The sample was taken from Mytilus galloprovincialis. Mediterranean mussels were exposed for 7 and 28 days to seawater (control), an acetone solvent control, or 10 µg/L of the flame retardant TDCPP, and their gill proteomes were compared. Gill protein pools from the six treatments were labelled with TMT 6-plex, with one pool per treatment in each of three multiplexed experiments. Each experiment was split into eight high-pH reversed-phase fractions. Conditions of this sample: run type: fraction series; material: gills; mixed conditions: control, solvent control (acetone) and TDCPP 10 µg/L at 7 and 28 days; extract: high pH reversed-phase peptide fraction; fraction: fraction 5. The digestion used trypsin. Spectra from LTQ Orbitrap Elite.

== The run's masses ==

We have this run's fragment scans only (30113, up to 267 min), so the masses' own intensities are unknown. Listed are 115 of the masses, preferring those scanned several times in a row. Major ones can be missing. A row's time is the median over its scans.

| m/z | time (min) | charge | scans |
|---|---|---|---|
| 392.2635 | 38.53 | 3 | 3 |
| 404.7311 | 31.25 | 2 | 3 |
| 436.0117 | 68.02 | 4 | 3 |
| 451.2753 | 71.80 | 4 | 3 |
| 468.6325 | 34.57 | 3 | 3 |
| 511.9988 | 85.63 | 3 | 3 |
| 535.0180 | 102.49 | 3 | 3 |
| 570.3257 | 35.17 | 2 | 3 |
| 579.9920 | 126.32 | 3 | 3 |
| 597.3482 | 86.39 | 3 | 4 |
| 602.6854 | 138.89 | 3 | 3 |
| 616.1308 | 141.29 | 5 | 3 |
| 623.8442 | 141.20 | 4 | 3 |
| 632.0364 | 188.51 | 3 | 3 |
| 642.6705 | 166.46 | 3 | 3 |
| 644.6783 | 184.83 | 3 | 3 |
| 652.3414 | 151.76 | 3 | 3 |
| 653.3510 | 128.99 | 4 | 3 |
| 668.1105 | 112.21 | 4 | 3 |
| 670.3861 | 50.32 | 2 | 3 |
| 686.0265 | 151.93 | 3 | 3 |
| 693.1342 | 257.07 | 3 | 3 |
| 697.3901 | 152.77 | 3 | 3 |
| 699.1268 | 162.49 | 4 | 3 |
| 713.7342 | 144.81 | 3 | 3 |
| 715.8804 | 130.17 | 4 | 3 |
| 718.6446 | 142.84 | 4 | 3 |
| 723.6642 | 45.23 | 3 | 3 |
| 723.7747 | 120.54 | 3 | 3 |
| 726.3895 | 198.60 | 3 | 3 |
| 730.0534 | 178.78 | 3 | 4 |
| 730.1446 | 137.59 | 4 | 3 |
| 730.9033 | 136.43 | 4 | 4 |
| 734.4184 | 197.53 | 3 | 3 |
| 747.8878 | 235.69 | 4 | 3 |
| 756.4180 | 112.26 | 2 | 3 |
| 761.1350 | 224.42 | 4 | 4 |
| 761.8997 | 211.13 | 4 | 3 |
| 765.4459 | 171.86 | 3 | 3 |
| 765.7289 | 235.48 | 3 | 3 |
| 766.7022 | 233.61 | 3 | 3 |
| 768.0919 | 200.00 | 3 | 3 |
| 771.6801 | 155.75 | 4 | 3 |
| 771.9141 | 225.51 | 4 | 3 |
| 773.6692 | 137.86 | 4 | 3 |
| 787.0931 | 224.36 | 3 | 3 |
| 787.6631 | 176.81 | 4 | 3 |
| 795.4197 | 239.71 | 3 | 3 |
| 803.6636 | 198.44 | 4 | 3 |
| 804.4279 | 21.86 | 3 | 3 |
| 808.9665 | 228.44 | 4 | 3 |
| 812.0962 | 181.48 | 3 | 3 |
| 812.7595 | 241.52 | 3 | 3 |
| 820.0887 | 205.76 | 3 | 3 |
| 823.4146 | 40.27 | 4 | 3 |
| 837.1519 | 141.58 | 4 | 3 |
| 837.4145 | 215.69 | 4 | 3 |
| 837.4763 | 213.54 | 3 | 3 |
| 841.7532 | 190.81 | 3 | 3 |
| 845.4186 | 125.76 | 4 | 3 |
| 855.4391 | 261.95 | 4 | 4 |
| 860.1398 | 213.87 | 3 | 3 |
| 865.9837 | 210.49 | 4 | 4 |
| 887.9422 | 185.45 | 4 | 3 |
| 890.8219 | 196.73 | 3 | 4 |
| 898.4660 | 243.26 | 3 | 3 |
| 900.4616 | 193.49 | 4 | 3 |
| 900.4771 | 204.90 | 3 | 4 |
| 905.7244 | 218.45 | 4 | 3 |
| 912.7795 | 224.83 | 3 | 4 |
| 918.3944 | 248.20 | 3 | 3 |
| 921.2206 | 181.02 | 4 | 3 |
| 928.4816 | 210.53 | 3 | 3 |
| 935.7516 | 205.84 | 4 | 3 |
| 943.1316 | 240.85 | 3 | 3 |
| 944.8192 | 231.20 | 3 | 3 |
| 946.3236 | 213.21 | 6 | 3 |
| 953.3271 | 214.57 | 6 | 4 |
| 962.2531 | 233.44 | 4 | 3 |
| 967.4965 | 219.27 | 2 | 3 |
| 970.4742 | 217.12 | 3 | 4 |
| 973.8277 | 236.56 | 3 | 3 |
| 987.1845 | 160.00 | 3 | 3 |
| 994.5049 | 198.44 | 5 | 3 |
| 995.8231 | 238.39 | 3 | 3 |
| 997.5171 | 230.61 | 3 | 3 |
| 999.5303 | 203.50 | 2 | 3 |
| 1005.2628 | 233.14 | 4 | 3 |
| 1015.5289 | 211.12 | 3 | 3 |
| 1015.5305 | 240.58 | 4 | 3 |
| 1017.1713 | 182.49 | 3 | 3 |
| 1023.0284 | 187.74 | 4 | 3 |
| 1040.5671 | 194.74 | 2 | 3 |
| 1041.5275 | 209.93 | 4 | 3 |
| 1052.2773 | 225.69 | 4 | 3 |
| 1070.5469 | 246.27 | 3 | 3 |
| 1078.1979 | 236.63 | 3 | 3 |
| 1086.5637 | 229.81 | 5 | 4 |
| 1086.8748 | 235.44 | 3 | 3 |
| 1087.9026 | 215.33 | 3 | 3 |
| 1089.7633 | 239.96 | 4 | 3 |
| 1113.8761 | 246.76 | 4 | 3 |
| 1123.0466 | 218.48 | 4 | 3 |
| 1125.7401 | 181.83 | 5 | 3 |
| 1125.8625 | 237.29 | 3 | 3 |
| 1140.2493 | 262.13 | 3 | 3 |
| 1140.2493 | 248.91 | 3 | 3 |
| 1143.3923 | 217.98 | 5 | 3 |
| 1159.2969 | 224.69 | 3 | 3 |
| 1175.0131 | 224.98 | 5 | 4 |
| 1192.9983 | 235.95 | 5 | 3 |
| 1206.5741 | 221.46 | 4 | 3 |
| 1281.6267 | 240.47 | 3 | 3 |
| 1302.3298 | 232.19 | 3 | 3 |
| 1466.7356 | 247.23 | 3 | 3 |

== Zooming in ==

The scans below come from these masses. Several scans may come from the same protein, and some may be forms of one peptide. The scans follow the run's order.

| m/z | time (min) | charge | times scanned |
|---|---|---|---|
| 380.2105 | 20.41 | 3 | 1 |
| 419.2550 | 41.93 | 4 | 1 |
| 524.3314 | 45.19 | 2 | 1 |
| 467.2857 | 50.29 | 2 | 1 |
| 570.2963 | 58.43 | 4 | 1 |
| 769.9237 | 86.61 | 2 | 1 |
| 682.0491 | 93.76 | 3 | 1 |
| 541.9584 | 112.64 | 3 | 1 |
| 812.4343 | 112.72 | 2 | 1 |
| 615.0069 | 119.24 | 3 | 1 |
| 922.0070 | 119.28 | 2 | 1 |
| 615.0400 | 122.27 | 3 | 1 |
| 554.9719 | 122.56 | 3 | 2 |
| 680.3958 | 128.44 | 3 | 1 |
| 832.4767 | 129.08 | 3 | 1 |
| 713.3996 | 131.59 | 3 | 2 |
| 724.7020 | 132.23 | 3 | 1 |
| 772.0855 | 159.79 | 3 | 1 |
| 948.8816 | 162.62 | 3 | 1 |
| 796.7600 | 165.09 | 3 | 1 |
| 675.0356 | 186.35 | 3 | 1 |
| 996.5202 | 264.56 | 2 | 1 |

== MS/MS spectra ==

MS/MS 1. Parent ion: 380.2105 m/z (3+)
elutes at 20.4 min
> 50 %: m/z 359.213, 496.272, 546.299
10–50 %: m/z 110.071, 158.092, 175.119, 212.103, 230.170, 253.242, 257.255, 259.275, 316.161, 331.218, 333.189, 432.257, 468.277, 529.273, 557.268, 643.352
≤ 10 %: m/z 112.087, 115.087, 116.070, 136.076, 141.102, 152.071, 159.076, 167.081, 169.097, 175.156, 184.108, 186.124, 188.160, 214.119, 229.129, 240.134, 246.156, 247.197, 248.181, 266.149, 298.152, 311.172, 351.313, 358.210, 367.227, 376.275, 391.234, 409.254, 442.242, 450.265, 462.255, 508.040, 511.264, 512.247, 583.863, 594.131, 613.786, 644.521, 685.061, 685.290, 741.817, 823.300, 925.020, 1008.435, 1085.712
Interpretation: (tmt)-EHPNVSAR
P(correct): 99%
From: RNA helicase (MGAL_10B000957, A0A8B6EXN2)
Ion assignments:
y1+: 175.119
y2+: 246.156
y3+: 333.189
y4+: 432.257
y5+: 546.299
y6+: 643.352
b1+: 359.213
b2+: 496.272
y1-NH3+: 158.092
y2-NH3+: 229.129
y3-NH3+: 316.161
y5-NH3+: 529.273
a1+: 331.218
a2+: 468.277
int(SA): 159.076
int(PN-CO): 184.108
int(NV-CO): 186.124
int(PN): 212.103
int(NV): 214.119
int(PNV): 311.172
imm. H: 110.071
imm. R-NH3: 112.087
whole tag: 230.170

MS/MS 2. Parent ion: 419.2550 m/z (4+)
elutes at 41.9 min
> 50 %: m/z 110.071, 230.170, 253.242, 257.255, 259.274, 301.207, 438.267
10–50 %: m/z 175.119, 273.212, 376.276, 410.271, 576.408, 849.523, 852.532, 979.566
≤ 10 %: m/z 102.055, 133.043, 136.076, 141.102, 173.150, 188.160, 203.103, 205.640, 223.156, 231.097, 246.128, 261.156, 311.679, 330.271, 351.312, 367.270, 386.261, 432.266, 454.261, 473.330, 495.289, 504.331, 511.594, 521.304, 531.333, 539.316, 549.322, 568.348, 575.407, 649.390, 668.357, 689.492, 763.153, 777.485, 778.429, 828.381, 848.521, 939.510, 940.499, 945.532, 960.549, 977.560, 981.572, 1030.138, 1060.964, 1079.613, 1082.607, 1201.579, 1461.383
Interpretation: (tmt)-AHTEC(cam)IK(tmt)K(tmt)
P(correct): 99%
From: Uncharacterized protein (MGAL_10B014960, A0A8B6C4F2)
Ion assignments:
y1+: 376.276
y2++: 367.270
y5++: 568.348
b1+: 301.207
b2+: 438.267
b3+: 539.316
b4+: 668.357
b5+: 828.381
b3-H2O+: 521.304
b3-H2O++: 261.156
a1+: 273.212
a2+: 410.271
imm. E: 102.055
imm. H: 110.071
imm. C(cam): 133.043
whole tag: 230.170

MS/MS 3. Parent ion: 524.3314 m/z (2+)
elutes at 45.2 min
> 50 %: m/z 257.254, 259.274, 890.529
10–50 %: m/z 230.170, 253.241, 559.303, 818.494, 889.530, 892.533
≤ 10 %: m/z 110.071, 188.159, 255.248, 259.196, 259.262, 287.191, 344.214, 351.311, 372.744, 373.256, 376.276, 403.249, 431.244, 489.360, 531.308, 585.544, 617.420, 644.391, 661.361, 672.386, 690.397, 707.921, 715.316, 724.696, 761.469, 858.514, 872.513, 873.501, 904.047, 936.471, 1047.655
Interpretation: (tmt)-GGSAGLK(tmt)
P(correct): 90%
From: Uncharacterized protein (AM593_00318, A0A3L5TX82)
Ion assignments:
y1+: 376.276
y2+: 489.360
y4+: 617.420
y6+: 761.469
b1+: 287.191
b2+: 344.214
b3+: 431.244
b5+: 559.303
b6+: 672.386
a1+: 259.196
a3+: 403.249
a5+: 531.308
a6+: 644.391
precursor+: 1047.655
whole tag: 230.170

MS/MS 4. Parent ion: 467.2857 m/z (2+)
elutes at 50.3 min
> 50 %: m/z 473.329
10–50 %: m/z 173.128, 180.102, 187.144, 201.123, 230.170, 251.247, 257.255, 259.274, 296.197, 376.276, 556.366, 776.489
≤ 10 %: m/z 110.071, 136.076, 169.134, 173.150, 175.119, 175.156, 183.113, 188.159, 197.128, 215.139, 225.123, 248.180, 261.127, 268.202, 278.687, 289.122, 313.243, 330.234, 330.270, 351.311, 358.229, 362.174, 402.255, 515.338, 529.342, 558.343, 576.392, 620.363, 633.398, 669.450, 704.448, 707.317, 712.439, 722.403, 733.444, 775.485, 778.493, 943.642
Interpretation: no reliable match

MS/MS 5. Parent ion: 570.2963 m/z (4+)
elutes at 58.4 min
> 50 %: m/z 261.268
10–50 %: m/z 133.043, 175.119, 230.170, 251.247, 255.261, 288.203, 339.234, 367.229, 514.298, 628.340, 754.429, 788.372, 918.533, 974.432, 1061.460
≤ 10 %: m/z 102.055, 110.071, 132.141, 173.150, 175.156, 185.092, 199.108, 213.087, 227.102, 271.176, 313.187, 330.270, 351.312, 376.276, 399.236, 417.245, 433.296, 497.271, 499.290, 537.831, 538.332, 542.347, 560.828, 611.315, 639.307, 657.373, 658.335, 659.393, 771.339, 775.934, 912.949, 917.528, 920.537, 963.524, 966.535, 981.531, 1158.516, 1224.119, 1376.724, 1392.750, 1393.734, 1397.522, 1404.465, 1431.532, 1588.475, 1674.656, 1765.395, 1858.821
Interpretation: (tmt)-HPSK(tmt)PDPSGEC(cam)NPELR
P(correct): 99%
From: Histone-binding protein RBBP4 (MGAL_10B089827, A0A8B6DHI0)
Ion assignments:
y1+: 175.119
y2+: 288.203
y3+: 417.245
y4+: 514.298
y5+: 628.340
y6+: 788.372
y8+: 974.432
y9+: 1061.460
y10+: 1158.516
b1+: 367.229
b6++: 560.828
y2-NH3+: 271.176
y3-H2O+: 399.236
y4-NH3+: 497.271
y5-NH3+: 611.315
y6-NH3+: 771.339
a1+: 339.234
int(PSK(tmt)): 542.347
int(SK(tmt)PD): 657.373
int(PSK(tmt)PD): 754.429
imm. E: 102.055
imm. H: 110.071
imm. C(cam): 133.043
whole tag: 230.170

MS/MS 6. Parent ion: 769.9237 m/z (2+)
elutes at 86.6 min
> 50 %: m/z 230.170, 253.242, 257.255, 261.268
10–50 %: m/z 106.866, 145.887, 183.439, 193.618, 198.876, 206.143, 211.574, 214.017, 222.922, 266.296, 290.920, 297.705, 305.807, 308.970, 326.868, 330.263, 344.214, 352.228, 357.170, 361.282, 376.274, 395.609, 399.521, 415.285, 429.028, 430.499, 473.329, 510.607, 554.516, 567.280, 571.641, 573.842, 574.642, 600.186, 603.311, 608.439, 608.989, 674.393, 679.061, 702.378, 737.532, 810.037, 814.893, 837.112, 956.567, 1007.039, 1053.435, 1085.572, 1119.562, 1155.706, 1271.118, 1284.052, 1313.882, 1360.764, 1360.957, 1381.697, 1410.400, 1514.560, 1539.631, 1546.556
Interpretation: (tmt)-NVC(cam)VYGGSPK(tmt)
P(correct): 90%
From: RNA helicase (MGAL_10B000957, A0A8B6EXN2)
Ion assignments:
y1+: 376.274
y2+: 473.329
y5+: 674.393
b1+: 344.214
b3+: 603.311
b4+: 702.378
a2+: 415.285
whole tag: 230.170

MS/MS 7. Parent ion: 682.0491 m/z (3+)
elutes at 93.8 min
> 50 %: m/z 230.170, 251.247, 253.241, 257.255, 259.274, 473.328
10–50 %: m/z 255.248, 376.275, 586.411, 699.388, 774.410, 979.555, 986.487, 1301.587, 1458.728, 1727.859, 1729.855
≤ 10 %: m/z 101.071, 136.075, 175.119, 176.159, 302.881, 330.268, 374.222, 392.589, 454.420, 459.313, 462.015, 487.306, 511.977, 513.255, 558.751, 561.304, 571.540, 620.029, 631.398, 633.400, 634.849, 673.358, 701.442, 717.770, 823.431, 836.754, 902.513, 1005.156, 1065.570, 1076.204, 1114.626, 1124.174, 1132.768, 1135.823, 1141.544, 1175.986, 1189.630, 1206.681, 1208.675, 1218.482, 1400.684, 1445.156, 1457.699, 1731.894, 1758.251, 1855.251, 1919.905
Interpretation: (tmt)-K(tmt)GYGDYGGSDLPK(tmt)
P(correct): 99%
From: RNA helicase (MGAL_10B000957, A0A8B6EXN2)
Ion assignments:
y1+: 376.275
y2+: 473.328
y3+: 586.411
y4+: 701.442
y7+: 902.513
y8+: 1065.570
y11+: 1400.684
y12+: 1457.699
b5+: 979.555
b10+: 1458.728
imm. Y: 136.075
whole tag: 230.170

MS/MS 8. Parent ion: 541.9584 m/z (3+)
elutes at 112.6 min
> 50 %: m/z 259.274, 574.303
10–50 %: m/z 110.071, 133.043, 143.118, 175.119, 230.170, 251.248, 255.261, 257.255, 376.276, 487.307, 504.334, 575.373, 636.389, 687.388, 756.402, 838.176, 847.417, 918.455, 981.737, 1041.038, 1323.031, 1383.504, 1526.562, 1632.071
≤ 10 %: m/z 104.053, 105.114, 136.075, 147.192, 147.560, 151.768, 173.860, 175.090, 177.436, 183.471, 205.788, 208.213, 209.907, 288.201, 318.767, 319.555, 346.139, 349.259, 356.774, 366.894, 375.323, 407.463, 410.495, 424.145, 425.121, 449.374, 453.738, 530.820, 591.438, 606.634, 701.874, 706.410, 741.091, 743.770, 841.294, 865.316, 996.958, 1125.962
Interpretation: (tmt)-SAADLC(cam)AMAQK(tmt)
P(correct): 99%
From: SCP domain-containing protein (MGAL_10B029064, A0A8B6EJQ6)
Ion assignments:
y1+: 376.276
y2+: 504.334
y3+: 575.373
y4+: 706.410
b4+: 574.303
b5+: 687.388
b6+: 847.417
b7+: 918.455
y2-NH3+: 487.307
imm. M: 104.053
imm. C(cam): 133.043
whole tag: 230.170

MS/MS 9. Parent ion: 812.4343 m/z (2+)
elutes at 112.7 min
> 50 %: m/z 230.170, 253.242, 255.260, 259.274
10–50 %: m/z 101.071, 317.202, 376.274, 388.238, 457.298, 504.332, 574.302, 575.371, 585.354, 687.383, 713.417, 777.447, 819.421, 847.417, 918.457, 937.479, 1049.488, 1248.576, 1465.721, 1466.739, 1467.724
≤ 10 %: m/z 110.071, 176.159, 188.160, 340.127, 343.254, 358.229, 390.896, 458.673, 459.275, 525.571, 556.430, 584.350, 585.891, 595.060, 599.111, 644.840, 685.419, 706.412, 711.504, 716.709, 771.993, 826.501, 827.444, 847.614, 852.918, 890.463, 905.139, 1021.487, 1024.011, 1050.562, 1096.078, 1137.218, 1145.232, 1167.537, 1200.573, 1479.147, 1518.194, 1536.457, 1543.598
The same neutral mass as scan 8, at another charge and at about the same time. The peaks in common include that scan's b4+, b5+, b6+, b7+, y1+, y2+, y3+ and y4+.
Interpretation: (tmt)-SAADLC(cam)AMAQK(tmt)
P(correct): 99%
From: SCP domain-containing protein (MGAL_10B029064, A0A8B6EJQ6)
Ion assignments:
y1+: 376.274
y2+: 504.332
y3+: 575.371
y4+: 706.412
y5+: 777.447
y6+: 937.479
y7+: 1050.562
b1+: 317.202
b2+: 388.238
b3+: 459.275
b4+: 574.302
b5+: 687.383
b6+: 847.417
b7+: 918.457
b8+: 1049.488
b10+: 1248.576
a6+: 819.421
a7+: 890.463
imm. Q: 101.071
whole tag: 230.170

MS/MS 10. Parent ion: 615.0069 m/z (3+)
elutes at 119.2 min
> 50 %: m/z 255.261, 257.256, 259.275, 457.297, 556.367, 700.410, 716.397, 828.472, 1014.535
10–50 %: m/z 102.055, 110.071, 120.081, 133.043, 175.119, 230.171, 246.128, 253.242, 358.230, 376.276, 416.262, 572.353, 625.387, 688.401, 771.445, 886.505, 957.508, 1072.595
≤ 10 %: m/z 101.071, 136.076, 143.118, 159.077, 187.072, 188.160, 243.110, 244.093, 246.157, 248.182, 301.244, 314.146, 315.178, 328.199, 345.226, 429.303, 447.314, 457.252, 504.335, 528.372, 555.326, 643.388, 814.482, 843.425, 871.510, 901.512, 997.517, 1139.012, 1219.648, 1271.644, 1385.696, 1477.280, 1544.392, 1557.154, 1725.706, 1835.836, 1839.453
Interpretation: (tmt)-QVVC(cam)IGEGAGANIVAR
P(correct): 99%
From: Uncharacterized protein (MGAL_10B087404, A0A8B6FSV1)
Ion assignments:
y1+: 175.119
y2+: 246.157
y3+: 345.226
y5+: 572.353
y6+: 643.388
y7+: 700.410
y8+: 771.445
y9+: 828.472
y10+: 957.508
y11+: 1014.535
b1+: 358.230
b2+: 457.297
b3+: 556.367
b4+: 716.397
b6+: 886.505
b12+: 1385.696
y3-NH3+: 328.199
y5-NH3+: 555.326
a2+: 429.303
a3+: 528.372
a4+: 688.401
int(GE-CO): 159.077
int(GE): 187.072
int(GAN): 243.110
int(GEG): 244.093
int(AGAN): 314.146
imm. Q: 101.071
imm. E: 102.055
imm. C(cam): 133.043
whole tag: 230.171

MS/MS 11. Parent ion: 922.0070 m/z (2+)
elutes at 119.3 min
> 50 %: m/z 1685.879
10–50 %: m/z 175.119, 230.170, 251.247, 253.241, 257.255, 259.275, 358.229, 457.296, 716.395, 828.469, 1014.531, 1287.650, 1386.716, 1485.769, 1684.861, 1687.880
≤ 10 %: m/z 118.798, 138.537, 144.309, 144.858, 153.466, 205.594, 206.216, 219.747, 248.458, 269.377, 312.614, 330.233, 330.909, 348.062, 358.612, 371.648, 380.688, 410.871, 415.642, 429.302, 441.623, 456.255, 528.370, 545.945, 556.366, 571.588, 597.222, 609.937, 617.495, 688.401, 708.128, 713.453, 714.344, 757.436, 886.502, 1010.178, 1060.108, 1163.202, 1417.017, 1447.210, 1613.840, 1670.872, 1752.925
The same neutral mass as scan 10, in a different charge state and at about the same time. Recurring here: scan 10's b1+, b2+, b3+, b4+, b6+, y1+, y9+ and y11+.
Interpretation: (tmt)-QVVC(cam)IGEGAGANIVAR
P(correct): 99%
From: Uncharacterized protein (MGAL_10B087404, A0A8B6FSV1)
Ion assignments:
y1+: 175.119
y9+: 828.469
y11+: 1014.531
y13+: 1287.650
y14+: 1386.716
b1+: 358.229
b2+: 457.296
b3+: 556.366
b4+: 716.395
b6+: 886.502
a1+: 330.233
a2+: 429.302
a3+: 528.370
a4+: 688.401
whole tag: 230.170

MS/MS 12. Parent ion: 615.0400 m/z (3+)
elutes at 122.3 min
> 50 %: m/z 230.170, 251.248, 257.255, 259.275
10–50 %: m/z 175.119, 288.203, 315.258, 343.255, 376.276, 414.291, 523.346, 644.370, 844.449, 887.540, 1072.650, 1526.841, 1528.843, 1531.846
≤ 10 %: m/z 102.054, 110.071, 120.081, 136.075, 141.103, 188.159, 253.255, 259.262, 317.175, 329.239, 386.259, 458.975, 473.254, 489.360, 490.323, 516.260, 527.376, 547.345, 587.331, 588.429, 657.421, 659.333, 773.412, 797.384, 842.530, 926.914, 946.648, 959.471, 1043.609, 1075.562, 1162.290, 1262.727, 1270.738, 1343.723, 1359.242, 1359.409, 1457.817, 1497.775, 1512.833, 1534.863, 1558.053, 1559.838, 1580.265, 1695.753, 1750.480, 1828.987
Interpretation: (tmt)-LAIK(tmt)DAEINELR
P(correct): 99%
From: AP2-associated kinase (MGAL_10B059374, A0A8B6BZS2)
Ion assignments:
y1+: 175.119
y2+: 288.203
y5+: 644.370
y6+: 773.412
y7+: 844.449
y8+: 959.471
b1+: 343.255
b2+: 414.291
b3+: 527.376
a1+: 315.258
imm. E: 102.054
whole tag: 230.170

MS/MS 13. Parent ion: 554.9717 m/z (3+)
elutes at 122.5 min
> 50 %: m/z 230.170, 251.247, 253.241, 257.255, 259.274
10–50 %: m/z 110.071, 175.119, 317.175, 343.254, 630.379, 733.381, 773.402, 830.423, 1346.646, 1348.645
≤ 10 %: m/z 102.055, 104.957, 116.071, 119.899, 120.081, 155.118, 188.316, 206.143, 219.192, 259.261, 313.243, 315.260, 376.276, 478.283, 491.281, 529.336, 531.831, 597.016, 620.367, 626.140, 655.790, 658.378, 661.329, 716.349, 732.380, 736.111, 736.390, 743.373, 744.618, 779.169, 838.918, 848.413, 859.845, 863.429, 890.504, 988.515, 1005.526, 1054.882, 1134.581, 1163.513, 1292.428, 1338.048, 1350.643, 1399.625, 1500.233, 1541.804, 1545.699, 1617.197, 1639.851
Interpretation: (tmt)-LWEDGWK(tmt)DR
P(correct): 99%
From: 5'-3' exoribonuclease (MGAL_10B029655, A0A8B6HRC5)
Ion assignments:
y1+: 175.119
y5+: 890.504
y6+: 1005.526
y7+: 1134.581
b1+: 343.254
b2+: 529.336
b3+: 658.378
b4+: 773.402
b5+: 830.423
b8-NH3++: 736.390
a1+: 315.260
a3+: 630.379
imm. E: 102.055
whole tag: 230.170

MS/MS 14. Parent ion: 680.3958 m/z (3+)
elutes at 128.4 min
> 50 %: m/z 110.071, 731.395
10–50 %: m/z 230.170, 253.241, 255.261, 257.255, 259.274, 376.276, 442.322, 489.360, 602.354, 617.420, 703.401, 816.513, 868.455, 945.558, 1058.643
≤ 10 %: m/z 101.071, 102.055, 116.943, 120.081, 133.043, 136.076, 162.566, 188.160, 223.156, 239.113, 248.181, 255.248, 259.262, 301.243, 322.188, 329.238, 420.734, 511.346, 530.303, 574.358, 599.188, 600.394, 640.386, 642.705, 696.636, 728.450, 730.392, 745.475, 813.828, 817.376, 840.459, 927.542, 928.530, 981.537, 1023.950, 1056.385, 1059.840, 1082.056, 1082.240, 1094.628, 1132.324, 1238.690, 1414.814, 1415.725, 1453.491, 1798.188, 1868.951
Interpretation: (tmt)-VLC(cam)EHILEAQQLK(tmt)
P(correct): 99%
From: PH domain-containing protein (MGAL_10B043892, A0A8B6EVN7)
Ion assignments:
y1+: 376.276
y2+: 489.360
y3+: 617.420
y4+: 745.475
y5+: 816.513
y6+: 945.558
y7+: 1058.643
b1+: 329.238
b2+: 442.322
b3+: 602.354
b4+: 731.395
b5+: 868.455
b6+: 981.537
b7+: 1094.628
y3-NH3+: 600.394
y4-NH3+: 728.450
y6-H2O+: 927.542
y6-NH3+: 928.530
a1+: 301.243
a3+: 574.358
a4+: 703.401
a5+: 840.459
imm. Q: 101.071
imm. E: 102.055
imm. H: 110.071
imm. C(cam): 133.043
whole tag: 230.170

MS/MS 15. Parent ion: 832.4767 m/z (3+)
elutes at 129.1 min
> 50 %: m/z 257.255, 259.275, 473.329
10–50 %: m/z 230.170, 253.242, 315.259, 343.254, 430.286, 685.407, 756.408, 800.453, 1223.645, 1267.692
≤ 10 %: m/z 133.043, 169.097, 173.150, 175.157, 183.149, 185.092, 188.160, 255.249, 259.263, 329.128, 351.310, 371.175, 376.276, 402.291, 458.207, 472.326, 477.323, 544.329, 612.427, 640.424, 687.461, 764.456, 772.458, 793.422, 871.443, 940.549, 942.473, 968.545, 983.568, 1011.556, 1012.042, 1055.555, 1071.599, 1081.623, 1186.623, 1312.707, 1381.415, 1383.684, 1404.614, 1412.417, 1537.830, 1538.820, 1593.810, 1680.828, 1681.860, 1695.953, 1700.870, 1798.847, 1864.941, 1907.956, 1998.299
Interpretation: (tmt)-LSPIC(cam)PALADK(tmt)GEPDPK(tmt)
P(correct): 99%
From: NAD-dependent protein deacylase (MGAL_10B020196, A0A8B6D7Z2)
Ion assignments:
y1+: 376.276
y2+: 473.329
y4+: 685.407
y12+: 1695.953
b1+: 343.254
b2+: 430.286
b4+: 640.424
b5+: 800.453
b7+: 968.545
b8+: 1081.623
b10+: 1267.692
b15++: 1012.042
a1+: 315.259
a2+: 402.291
a4+: 612.427
a5+: 772.458
a7+: 940.549
int(C(cam)PA): 329.128
int(PIC(cam)): 371.175
int(SPIC(cam)): 458.207
int(ADK(tmt)): 544.329
imm. C(cam): 133.043
whole tag: 230.170

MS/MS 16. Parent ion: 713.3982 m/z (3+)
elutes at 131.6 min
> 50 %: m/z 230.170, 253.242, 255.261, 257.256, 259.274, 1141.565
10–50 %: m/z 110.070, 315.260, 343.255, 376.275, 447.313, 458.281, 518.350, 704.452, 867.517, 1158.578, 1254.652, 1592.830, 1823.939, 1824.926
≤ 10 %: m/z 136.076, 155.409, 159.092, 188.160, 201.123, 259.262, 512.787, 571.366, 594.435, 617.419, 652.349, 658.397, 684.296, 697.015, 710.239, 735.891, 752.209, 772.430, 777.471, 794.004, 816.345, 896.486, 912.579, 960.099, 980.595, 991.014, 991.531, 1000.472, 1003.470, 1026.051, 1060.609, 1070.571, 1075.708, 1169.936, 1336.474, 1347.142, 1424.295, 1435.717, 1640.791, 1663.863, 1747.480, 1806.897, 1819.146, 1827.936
Interpretation: (tmt)-IDLSNRDDIYSVAAK(tmt)
P(correct): 99%
From: All-trans-retinol dehydrogenase (NAD+) (MGAL_10B071857, A0A8B6CKL4)
Ion assignments:
y1+: 376.275
y2+: 447.313
y3+: 518.350
y4+: 617.419
y5+: 704.452
y6+: 867.517
y7+: 980.595
b1+: 343.255
b2+: 458.281
b3+: 571.366
b4+: 658.397
b8-NH3+: 1141.565
b9-NH3+: 1254.652
a1+: 315.260
imm. Y: 136.076
whole tag: 230.170

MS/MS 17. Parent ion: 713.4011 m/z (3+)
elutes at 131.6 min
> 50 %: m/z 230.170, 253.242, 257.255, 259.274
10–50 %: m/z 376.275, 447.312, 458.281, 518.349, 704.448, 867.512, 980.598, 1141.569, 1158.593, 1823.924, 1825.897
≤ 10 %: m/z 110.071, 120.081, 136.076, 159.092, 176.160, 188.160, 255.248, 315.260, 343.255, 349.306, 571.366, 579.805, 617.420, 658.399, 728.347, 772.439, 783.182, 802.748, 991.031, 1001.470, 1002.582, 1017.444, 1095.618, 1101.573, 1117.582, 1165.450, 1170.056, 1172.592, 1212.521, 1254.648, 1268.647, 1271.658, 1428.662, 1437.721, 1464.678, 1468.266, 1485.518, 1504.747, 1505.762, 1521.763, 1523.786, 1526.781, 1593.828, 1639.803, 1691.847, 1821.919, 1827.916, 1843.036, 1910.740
The same precursor as scan 16 and at about the same time. Shared peaks include scan 16's b4+, y1+, y2+, y3+, y4+, y5+, y6+ and y7+.
Interpretation: (tmt)-IDLSNRDDIYSVAAK(tmt)
P(correct): 99%
From: All-trans-retinol dehydrogenase (NAD+) (MGAL_10B071857, A0A8B6CKL4)
Ion assignments:
y1+: 376.275
y2+: 447.312
y3+: 518.349
y4+: 617.420
y5+: 704.448
y6+: 867.512
y7+: 980.598
y8+: 1095.618
b1+: 343.255
b2+: 458.281
b3+: 571.366
b4+: 658.399
b5+: 772.439
b8+: 1158.593
b8++: 579.805
b11+: 1521.763
b8-NH3+: 1141.569
b9-NH3+: 1254.648
b11-NH3+: 1504.747
a1+: 315.260
imm. Y: 136.076
whole tag: 230.170
b11-NH3+ isotope: 1505.762

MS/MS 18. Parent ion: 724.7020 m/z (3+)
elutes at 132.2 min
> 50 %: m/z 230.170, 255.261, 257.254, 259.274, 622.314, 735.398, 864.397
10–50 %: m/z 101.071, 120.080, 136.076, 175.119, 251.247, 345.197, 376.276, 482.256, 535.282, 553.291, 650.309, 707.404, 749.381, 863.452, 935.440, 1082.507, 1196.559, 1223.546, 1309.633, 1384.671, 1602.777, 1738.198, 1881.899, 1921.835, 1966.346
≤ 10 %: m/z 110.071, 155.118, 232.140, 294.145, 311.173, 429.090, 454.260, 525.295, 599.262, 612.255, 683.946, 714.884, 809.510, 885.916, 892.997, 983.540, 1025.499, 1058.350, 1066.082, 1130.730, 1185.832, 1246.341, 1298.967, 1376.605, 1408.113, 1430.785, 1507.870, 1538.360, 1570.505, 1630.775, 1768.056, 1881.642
Interpretation: (tmt)-DHAS(-h2o)IQINFADVDTTTGR
P(correct): 90%
From: 40S ribosomal protein S21 (MGAL_10B049522, A0A8B6CK63)
Ion assignments:
y1+: 175.119
y2+: 232.140
y5+: 535.282
y6+: 650.309
y7+: 749.381
y8+: 864.397
y9+: 935.440
y10+: 1082.507
y11+: 1196.559
y12+: 1309.633
b1+: 345.197
b2+: 482.256
b3+: 553.291
b4+: 622.314
b5+: 735.398
b6+: 863.452
y15-NH3+: 1602.777
a2+: 454.260
a3+: 525.295
a5+: 707.404
int(S(-h2o)IQ): 311.173
imm. Q: 101.071
imm. H: 110.071
imm. F: 120.080
whole tag: 230.170

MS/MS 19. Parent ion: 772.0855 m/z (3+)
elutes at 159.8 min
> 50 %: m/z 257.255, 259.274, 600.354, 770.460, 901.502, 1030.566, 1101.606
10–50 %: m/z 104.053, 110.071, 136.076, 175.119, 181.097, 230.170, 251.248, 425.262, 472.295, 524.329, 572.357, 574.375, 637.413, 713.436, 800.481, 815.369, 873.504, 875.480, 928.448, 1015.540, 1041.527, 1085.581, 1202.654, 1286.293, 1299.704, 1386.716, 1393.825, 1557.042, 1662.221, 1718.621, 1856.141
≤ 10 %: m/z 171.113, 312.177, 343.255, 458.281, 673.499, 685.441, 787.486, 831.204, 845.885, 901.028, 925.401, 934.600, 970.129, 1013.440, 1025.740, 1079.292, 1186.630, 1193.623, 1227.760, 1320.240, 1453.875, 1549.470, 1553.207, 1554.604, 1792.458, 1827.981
Interpretation: (tmt)-LEQIGMNPTAETYLVLHR
P(correct): 99%
From: Uncharacterized protein (MGAL_10B087404, A0A8B6FSV1)
Ion assignments:
y1+: 175.119
y2+: 312.177
y3+: 425.262
y4+: 524.329
y5+: 637.413
y6+: 800.481
y8+: 1030.566
y9+: 1101.606
y10+: 1202.654
y11+: 1299.704
b1+: 343.255
b2+: 472.295
b3+: 600.354
b4+: 713.436
b5+: 770.460
b6+: 901.502
b7+: 1015.540
a3+: 572.357
a4+: 685.441
a6+: 873.504
int(IG): 171.113
imm. M: 104.053
imm. H: 110.071
imm. Y: 136.076
whole tag: 230.170

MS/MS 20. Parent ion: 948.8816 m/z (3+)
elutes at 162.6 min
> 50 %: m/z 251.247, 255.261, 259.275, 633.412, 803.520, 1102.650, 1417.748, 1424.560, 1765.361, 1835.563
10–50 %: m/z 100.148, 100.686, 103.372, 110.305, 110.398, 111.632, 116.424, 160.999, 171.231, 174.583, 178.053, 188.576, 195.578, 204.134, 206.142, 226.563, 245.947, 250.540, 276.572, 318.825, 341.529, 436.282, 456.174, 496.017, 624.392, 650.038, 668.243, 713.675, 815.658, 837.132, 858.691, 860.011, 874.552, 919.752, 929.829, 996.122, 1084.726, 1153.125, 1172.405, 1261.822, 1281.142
Interpretation: (tmt)-TK(tmt)EEAGDIDILVNNAGIVTGK(tmt)
P(correct): 90%
From: All-trans-retinol dehydrogenase (NAD+) (MGAL_10B071857, A0A8B6CKL4)
Ion assignments:
y4+: 633.412
y6+: 803.520
y7+: 874.552
y9+: 1102.650
b9+: 1417.748

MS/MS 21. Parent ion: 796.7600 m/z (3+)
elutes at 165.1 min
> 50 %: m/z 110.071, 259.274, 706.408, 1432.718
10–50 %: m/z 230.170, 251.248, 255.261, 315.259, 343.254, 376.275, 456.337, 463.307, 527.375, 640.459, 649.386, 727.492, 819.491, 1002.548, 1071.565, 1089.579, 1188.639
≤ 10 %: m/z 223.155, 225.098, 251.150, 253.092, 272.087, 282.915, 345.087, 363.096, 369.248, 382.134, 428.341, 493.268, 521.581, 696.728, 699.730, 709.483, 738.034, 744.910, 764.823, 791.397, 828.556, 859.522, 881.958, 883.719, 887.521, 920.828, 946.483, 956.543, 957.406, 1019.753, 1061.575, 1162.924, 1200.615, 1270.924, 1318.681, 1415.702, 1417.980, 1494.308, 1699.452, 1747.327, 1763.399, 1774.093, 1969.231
Interpretation: (tmt)-LIALSC(cam)DSVEDHLGWSK(tmt)
P(correct): 99%
From: Peroxiredoxin 6, 1-Cys peroxiredoxin (MGAL_10B004040, A0A8B6FA66)
Ion assignments:
y1+: 376.275
y2+: 463.307
y3+: 649.386
y4+: 706.408
y5+: 819.491
y6+: 956.543
y8+: 1200.615
b1+: 343.254
b2+: 456.337
b3+: 527.375
b4+: 640.459
b5+: 727.492
b6+: 887.521
b7+: 1002.548
b8+: 1089.579
b9+: 1188.639
b11+: 1432.718
b5-H2O+: 709.483
a1+: 315.259
a2+: 428.341
a6+: 859.522
int(HL-CO): 223.155
int(DH-CO): 225.098
int(HL): 251.150
int(DH): 253.092
int(SC(cam)D-H2O): 345.087
int(SC(cam)D): 363.096
int(EDH): 382.134
imm. H: 110.071
whole tag: 230.170

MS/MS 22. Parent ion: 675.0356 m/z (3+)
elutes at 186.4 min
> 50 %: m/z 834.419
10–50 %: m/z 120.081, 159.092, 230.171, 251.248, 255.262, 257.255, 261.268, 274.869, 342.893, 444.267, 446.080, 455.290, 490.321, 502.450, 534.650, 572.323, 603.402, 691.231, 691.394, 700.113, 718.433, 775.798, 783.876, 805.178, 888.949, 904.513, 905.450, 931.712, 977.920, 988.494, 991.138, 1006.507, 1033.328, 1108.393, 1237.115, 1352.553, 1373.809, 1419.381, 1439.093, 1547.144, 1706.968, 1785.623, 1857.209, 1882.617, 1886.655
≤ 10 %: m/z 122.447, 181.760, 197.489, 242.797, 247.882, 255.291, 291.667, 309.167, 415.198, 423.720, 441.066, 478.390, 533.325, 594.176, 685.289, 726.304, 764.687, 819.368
Interpretation: (tmt)-DVQFDATIWDLNK(tmt)
P(correct): 99%
From: Laminin, alpha 3/5 (MGAL_10B077704, A0A8B6G9Q8)
Ion assignments:
y2+: 490.321
y3+: 603.402
y4+: 718.433
y5+: 904.513
b2+: 444.267
b3+: 572.323
b5+: 834.419
b6+: 905.450
b7+: 1006.507
b7-H2O+: 988.494
int(IWD): 415.198
imm. F: 120.081
imm. W: 159.092
whole tag: 230.171

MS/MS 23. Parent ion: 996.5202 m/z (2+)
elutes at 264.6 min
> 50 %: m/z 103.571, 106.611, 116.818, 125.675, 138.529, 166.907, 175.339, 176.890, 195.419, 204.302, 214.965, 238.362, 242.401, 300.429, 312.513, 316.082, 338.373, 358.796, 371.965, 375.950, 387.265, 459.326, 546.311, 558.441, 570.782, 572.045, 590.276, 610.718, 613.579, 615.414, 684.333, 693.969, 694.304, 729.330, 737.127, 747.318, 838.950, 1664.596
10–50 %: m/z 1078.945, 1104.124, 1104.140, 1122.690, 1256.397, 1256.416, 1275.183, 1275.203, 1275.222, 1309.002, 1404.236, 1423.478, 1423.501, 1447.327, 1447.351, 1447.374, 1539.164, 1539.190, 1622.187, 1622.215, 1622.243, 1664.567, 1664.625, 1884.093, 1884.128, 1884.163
Interpretation: no peptide assigned

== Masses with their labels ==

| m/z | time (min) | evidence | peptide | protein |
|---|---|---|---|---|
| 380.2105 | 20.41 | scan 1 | (tmt)-EHPNVSAR | RNA helicase (A0A8B6EXN2) |
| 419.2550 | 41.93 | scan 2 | (tmt)-AHTEC(cam)IK(tmt)K(tmt) | Uncharacterized protein (A0A8B6C4F2) |
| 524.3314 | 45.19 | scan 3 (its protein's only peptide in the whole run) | (tmt)-GGSAGLK(tmt) | Uncharacterized protein (A0A3L5TX82) (rests on one peptide) |
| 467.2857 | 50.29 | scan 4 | unknown | - |
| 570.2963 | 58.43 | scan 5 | (tmt)-HPSK(tmt)PDPSGEC(cam)NPELR | Histone-binding protein RBBP4 (A0A8B6DHI0) |
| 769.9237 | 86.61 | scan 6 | (tmt)-NVC(cam)VYGGSPK(tmt) | RNA helicase (A0A8B6EXN2) |
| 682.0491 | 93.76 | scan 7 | (tmt)-K(tmt)GYGDYGGSDLPK(tmt) | RNA helicase (A0A8B6EXN2) |
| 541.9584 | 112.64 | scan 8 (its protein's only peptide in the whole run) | (tmt)-SAADLC(cam)AMAQK(tmt) | SCP domain-containing protein (A0A8B6EJQ6) (rests on one peptide) |
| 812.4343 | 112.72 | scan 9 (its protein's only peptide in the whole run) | (tmt)-SAADLC(cam)AMAQK(tmt) | SCP domain-containing protein (A0A8B6EJQ6) (rests on one peptide) |
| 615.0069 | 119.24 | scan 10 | (tmt)-QVVC(cam)IGEGAGANIVAR | Uncharacterized protein (A0A8B6FSV1) |
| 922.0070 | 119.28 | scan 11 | (tmt)-QVVC(cam)IGEGAGANIVAR | Uncharacterized protein (A0A8B6FSV1) |
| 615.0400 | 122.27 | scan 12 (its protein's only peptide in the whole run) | (tmt)-LAIK(tmt)DAEINELR | AP2-associated kinase (A0A8B6BZS2) (rests on one peptide) |
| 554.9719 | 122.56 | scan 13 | (tmt)-LWEDGWK(tmt)DR | 5'-3' exoribonuclease (A0A8B6HRC5) |
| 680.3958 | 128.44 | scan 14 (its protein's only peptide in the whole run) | (tmt)-VLC(cam)EHILEAQQLK(tmt) | PH domain-containing protein (A0A8B6EVN7) (rests on one peptide) |
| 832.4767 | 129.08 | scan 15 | (tmt)-LSPIC(cam)PALADK(tmt)GEPDPK(tmt) | NAD-dependent protein deacylase (A0A8B6D7Z2) |
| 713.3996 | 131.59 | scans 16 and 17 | (tmt)-IDLSNRDDIYSVAAK(tmt) | All-trans-retinol dehydrogenase (NAD+) (A0A8B6CKL4) |
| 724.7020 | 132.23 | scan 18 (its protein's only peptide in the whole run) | (tmt)-DHAS(-h2o)IQINFADVDTTTGR | 40S ribosomal protein S21 (A0A8B6CK63) (rests on one peptide) |
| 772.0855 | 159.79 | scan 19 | (tmt)-LEQIGMNPTAETYLVLHR | Uncharacterized protein (A0A8B6FSV1) |
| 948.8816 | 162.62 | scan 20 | (tmt)-TK(tmt)EEAGDIDILVNNAGIVTGK(tmt) | All-trans-retinol dehydrogenase (NAD+) (A0A8B6CKL4) |
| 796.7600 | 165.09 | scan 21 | (tmt)-LIALSC(cam)DSVEDHLGWSK(tmt) | Peroxiredoxin 6, 1-Cys peroxiredoxin (A0A8B6FA66) |
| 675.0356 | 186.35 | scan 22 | (tmt)-DVQFDATIWDLNK(tmt) | Laminin, alpha 3/5 (A0A8B6G9Q8) |
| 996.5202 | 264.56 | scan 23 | unknown | - |

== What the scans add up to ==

- Scans 1, 6 and 7: 3 peptides of RNA helicase (MGAL_10B000957, A0A8B6EXN2). These scans cover residues 16-28, 107-114 and 244-253 of its 731 residues.
- Scans 10, 11 and 19: 2 peptides of Uncharacterized protein (MGAL_10B087404, A0A8B6FSV1). These scans cover residues 109-124 and 161-178 of its 365 residues.
- Scans 16, 17 and 20: 2 peptides of All-trans-retinol dehydrogenase (NAD+) (MGAL_10B071857, A0A8B6CKL4). These scans cover residues 98-133 of its 310 residues.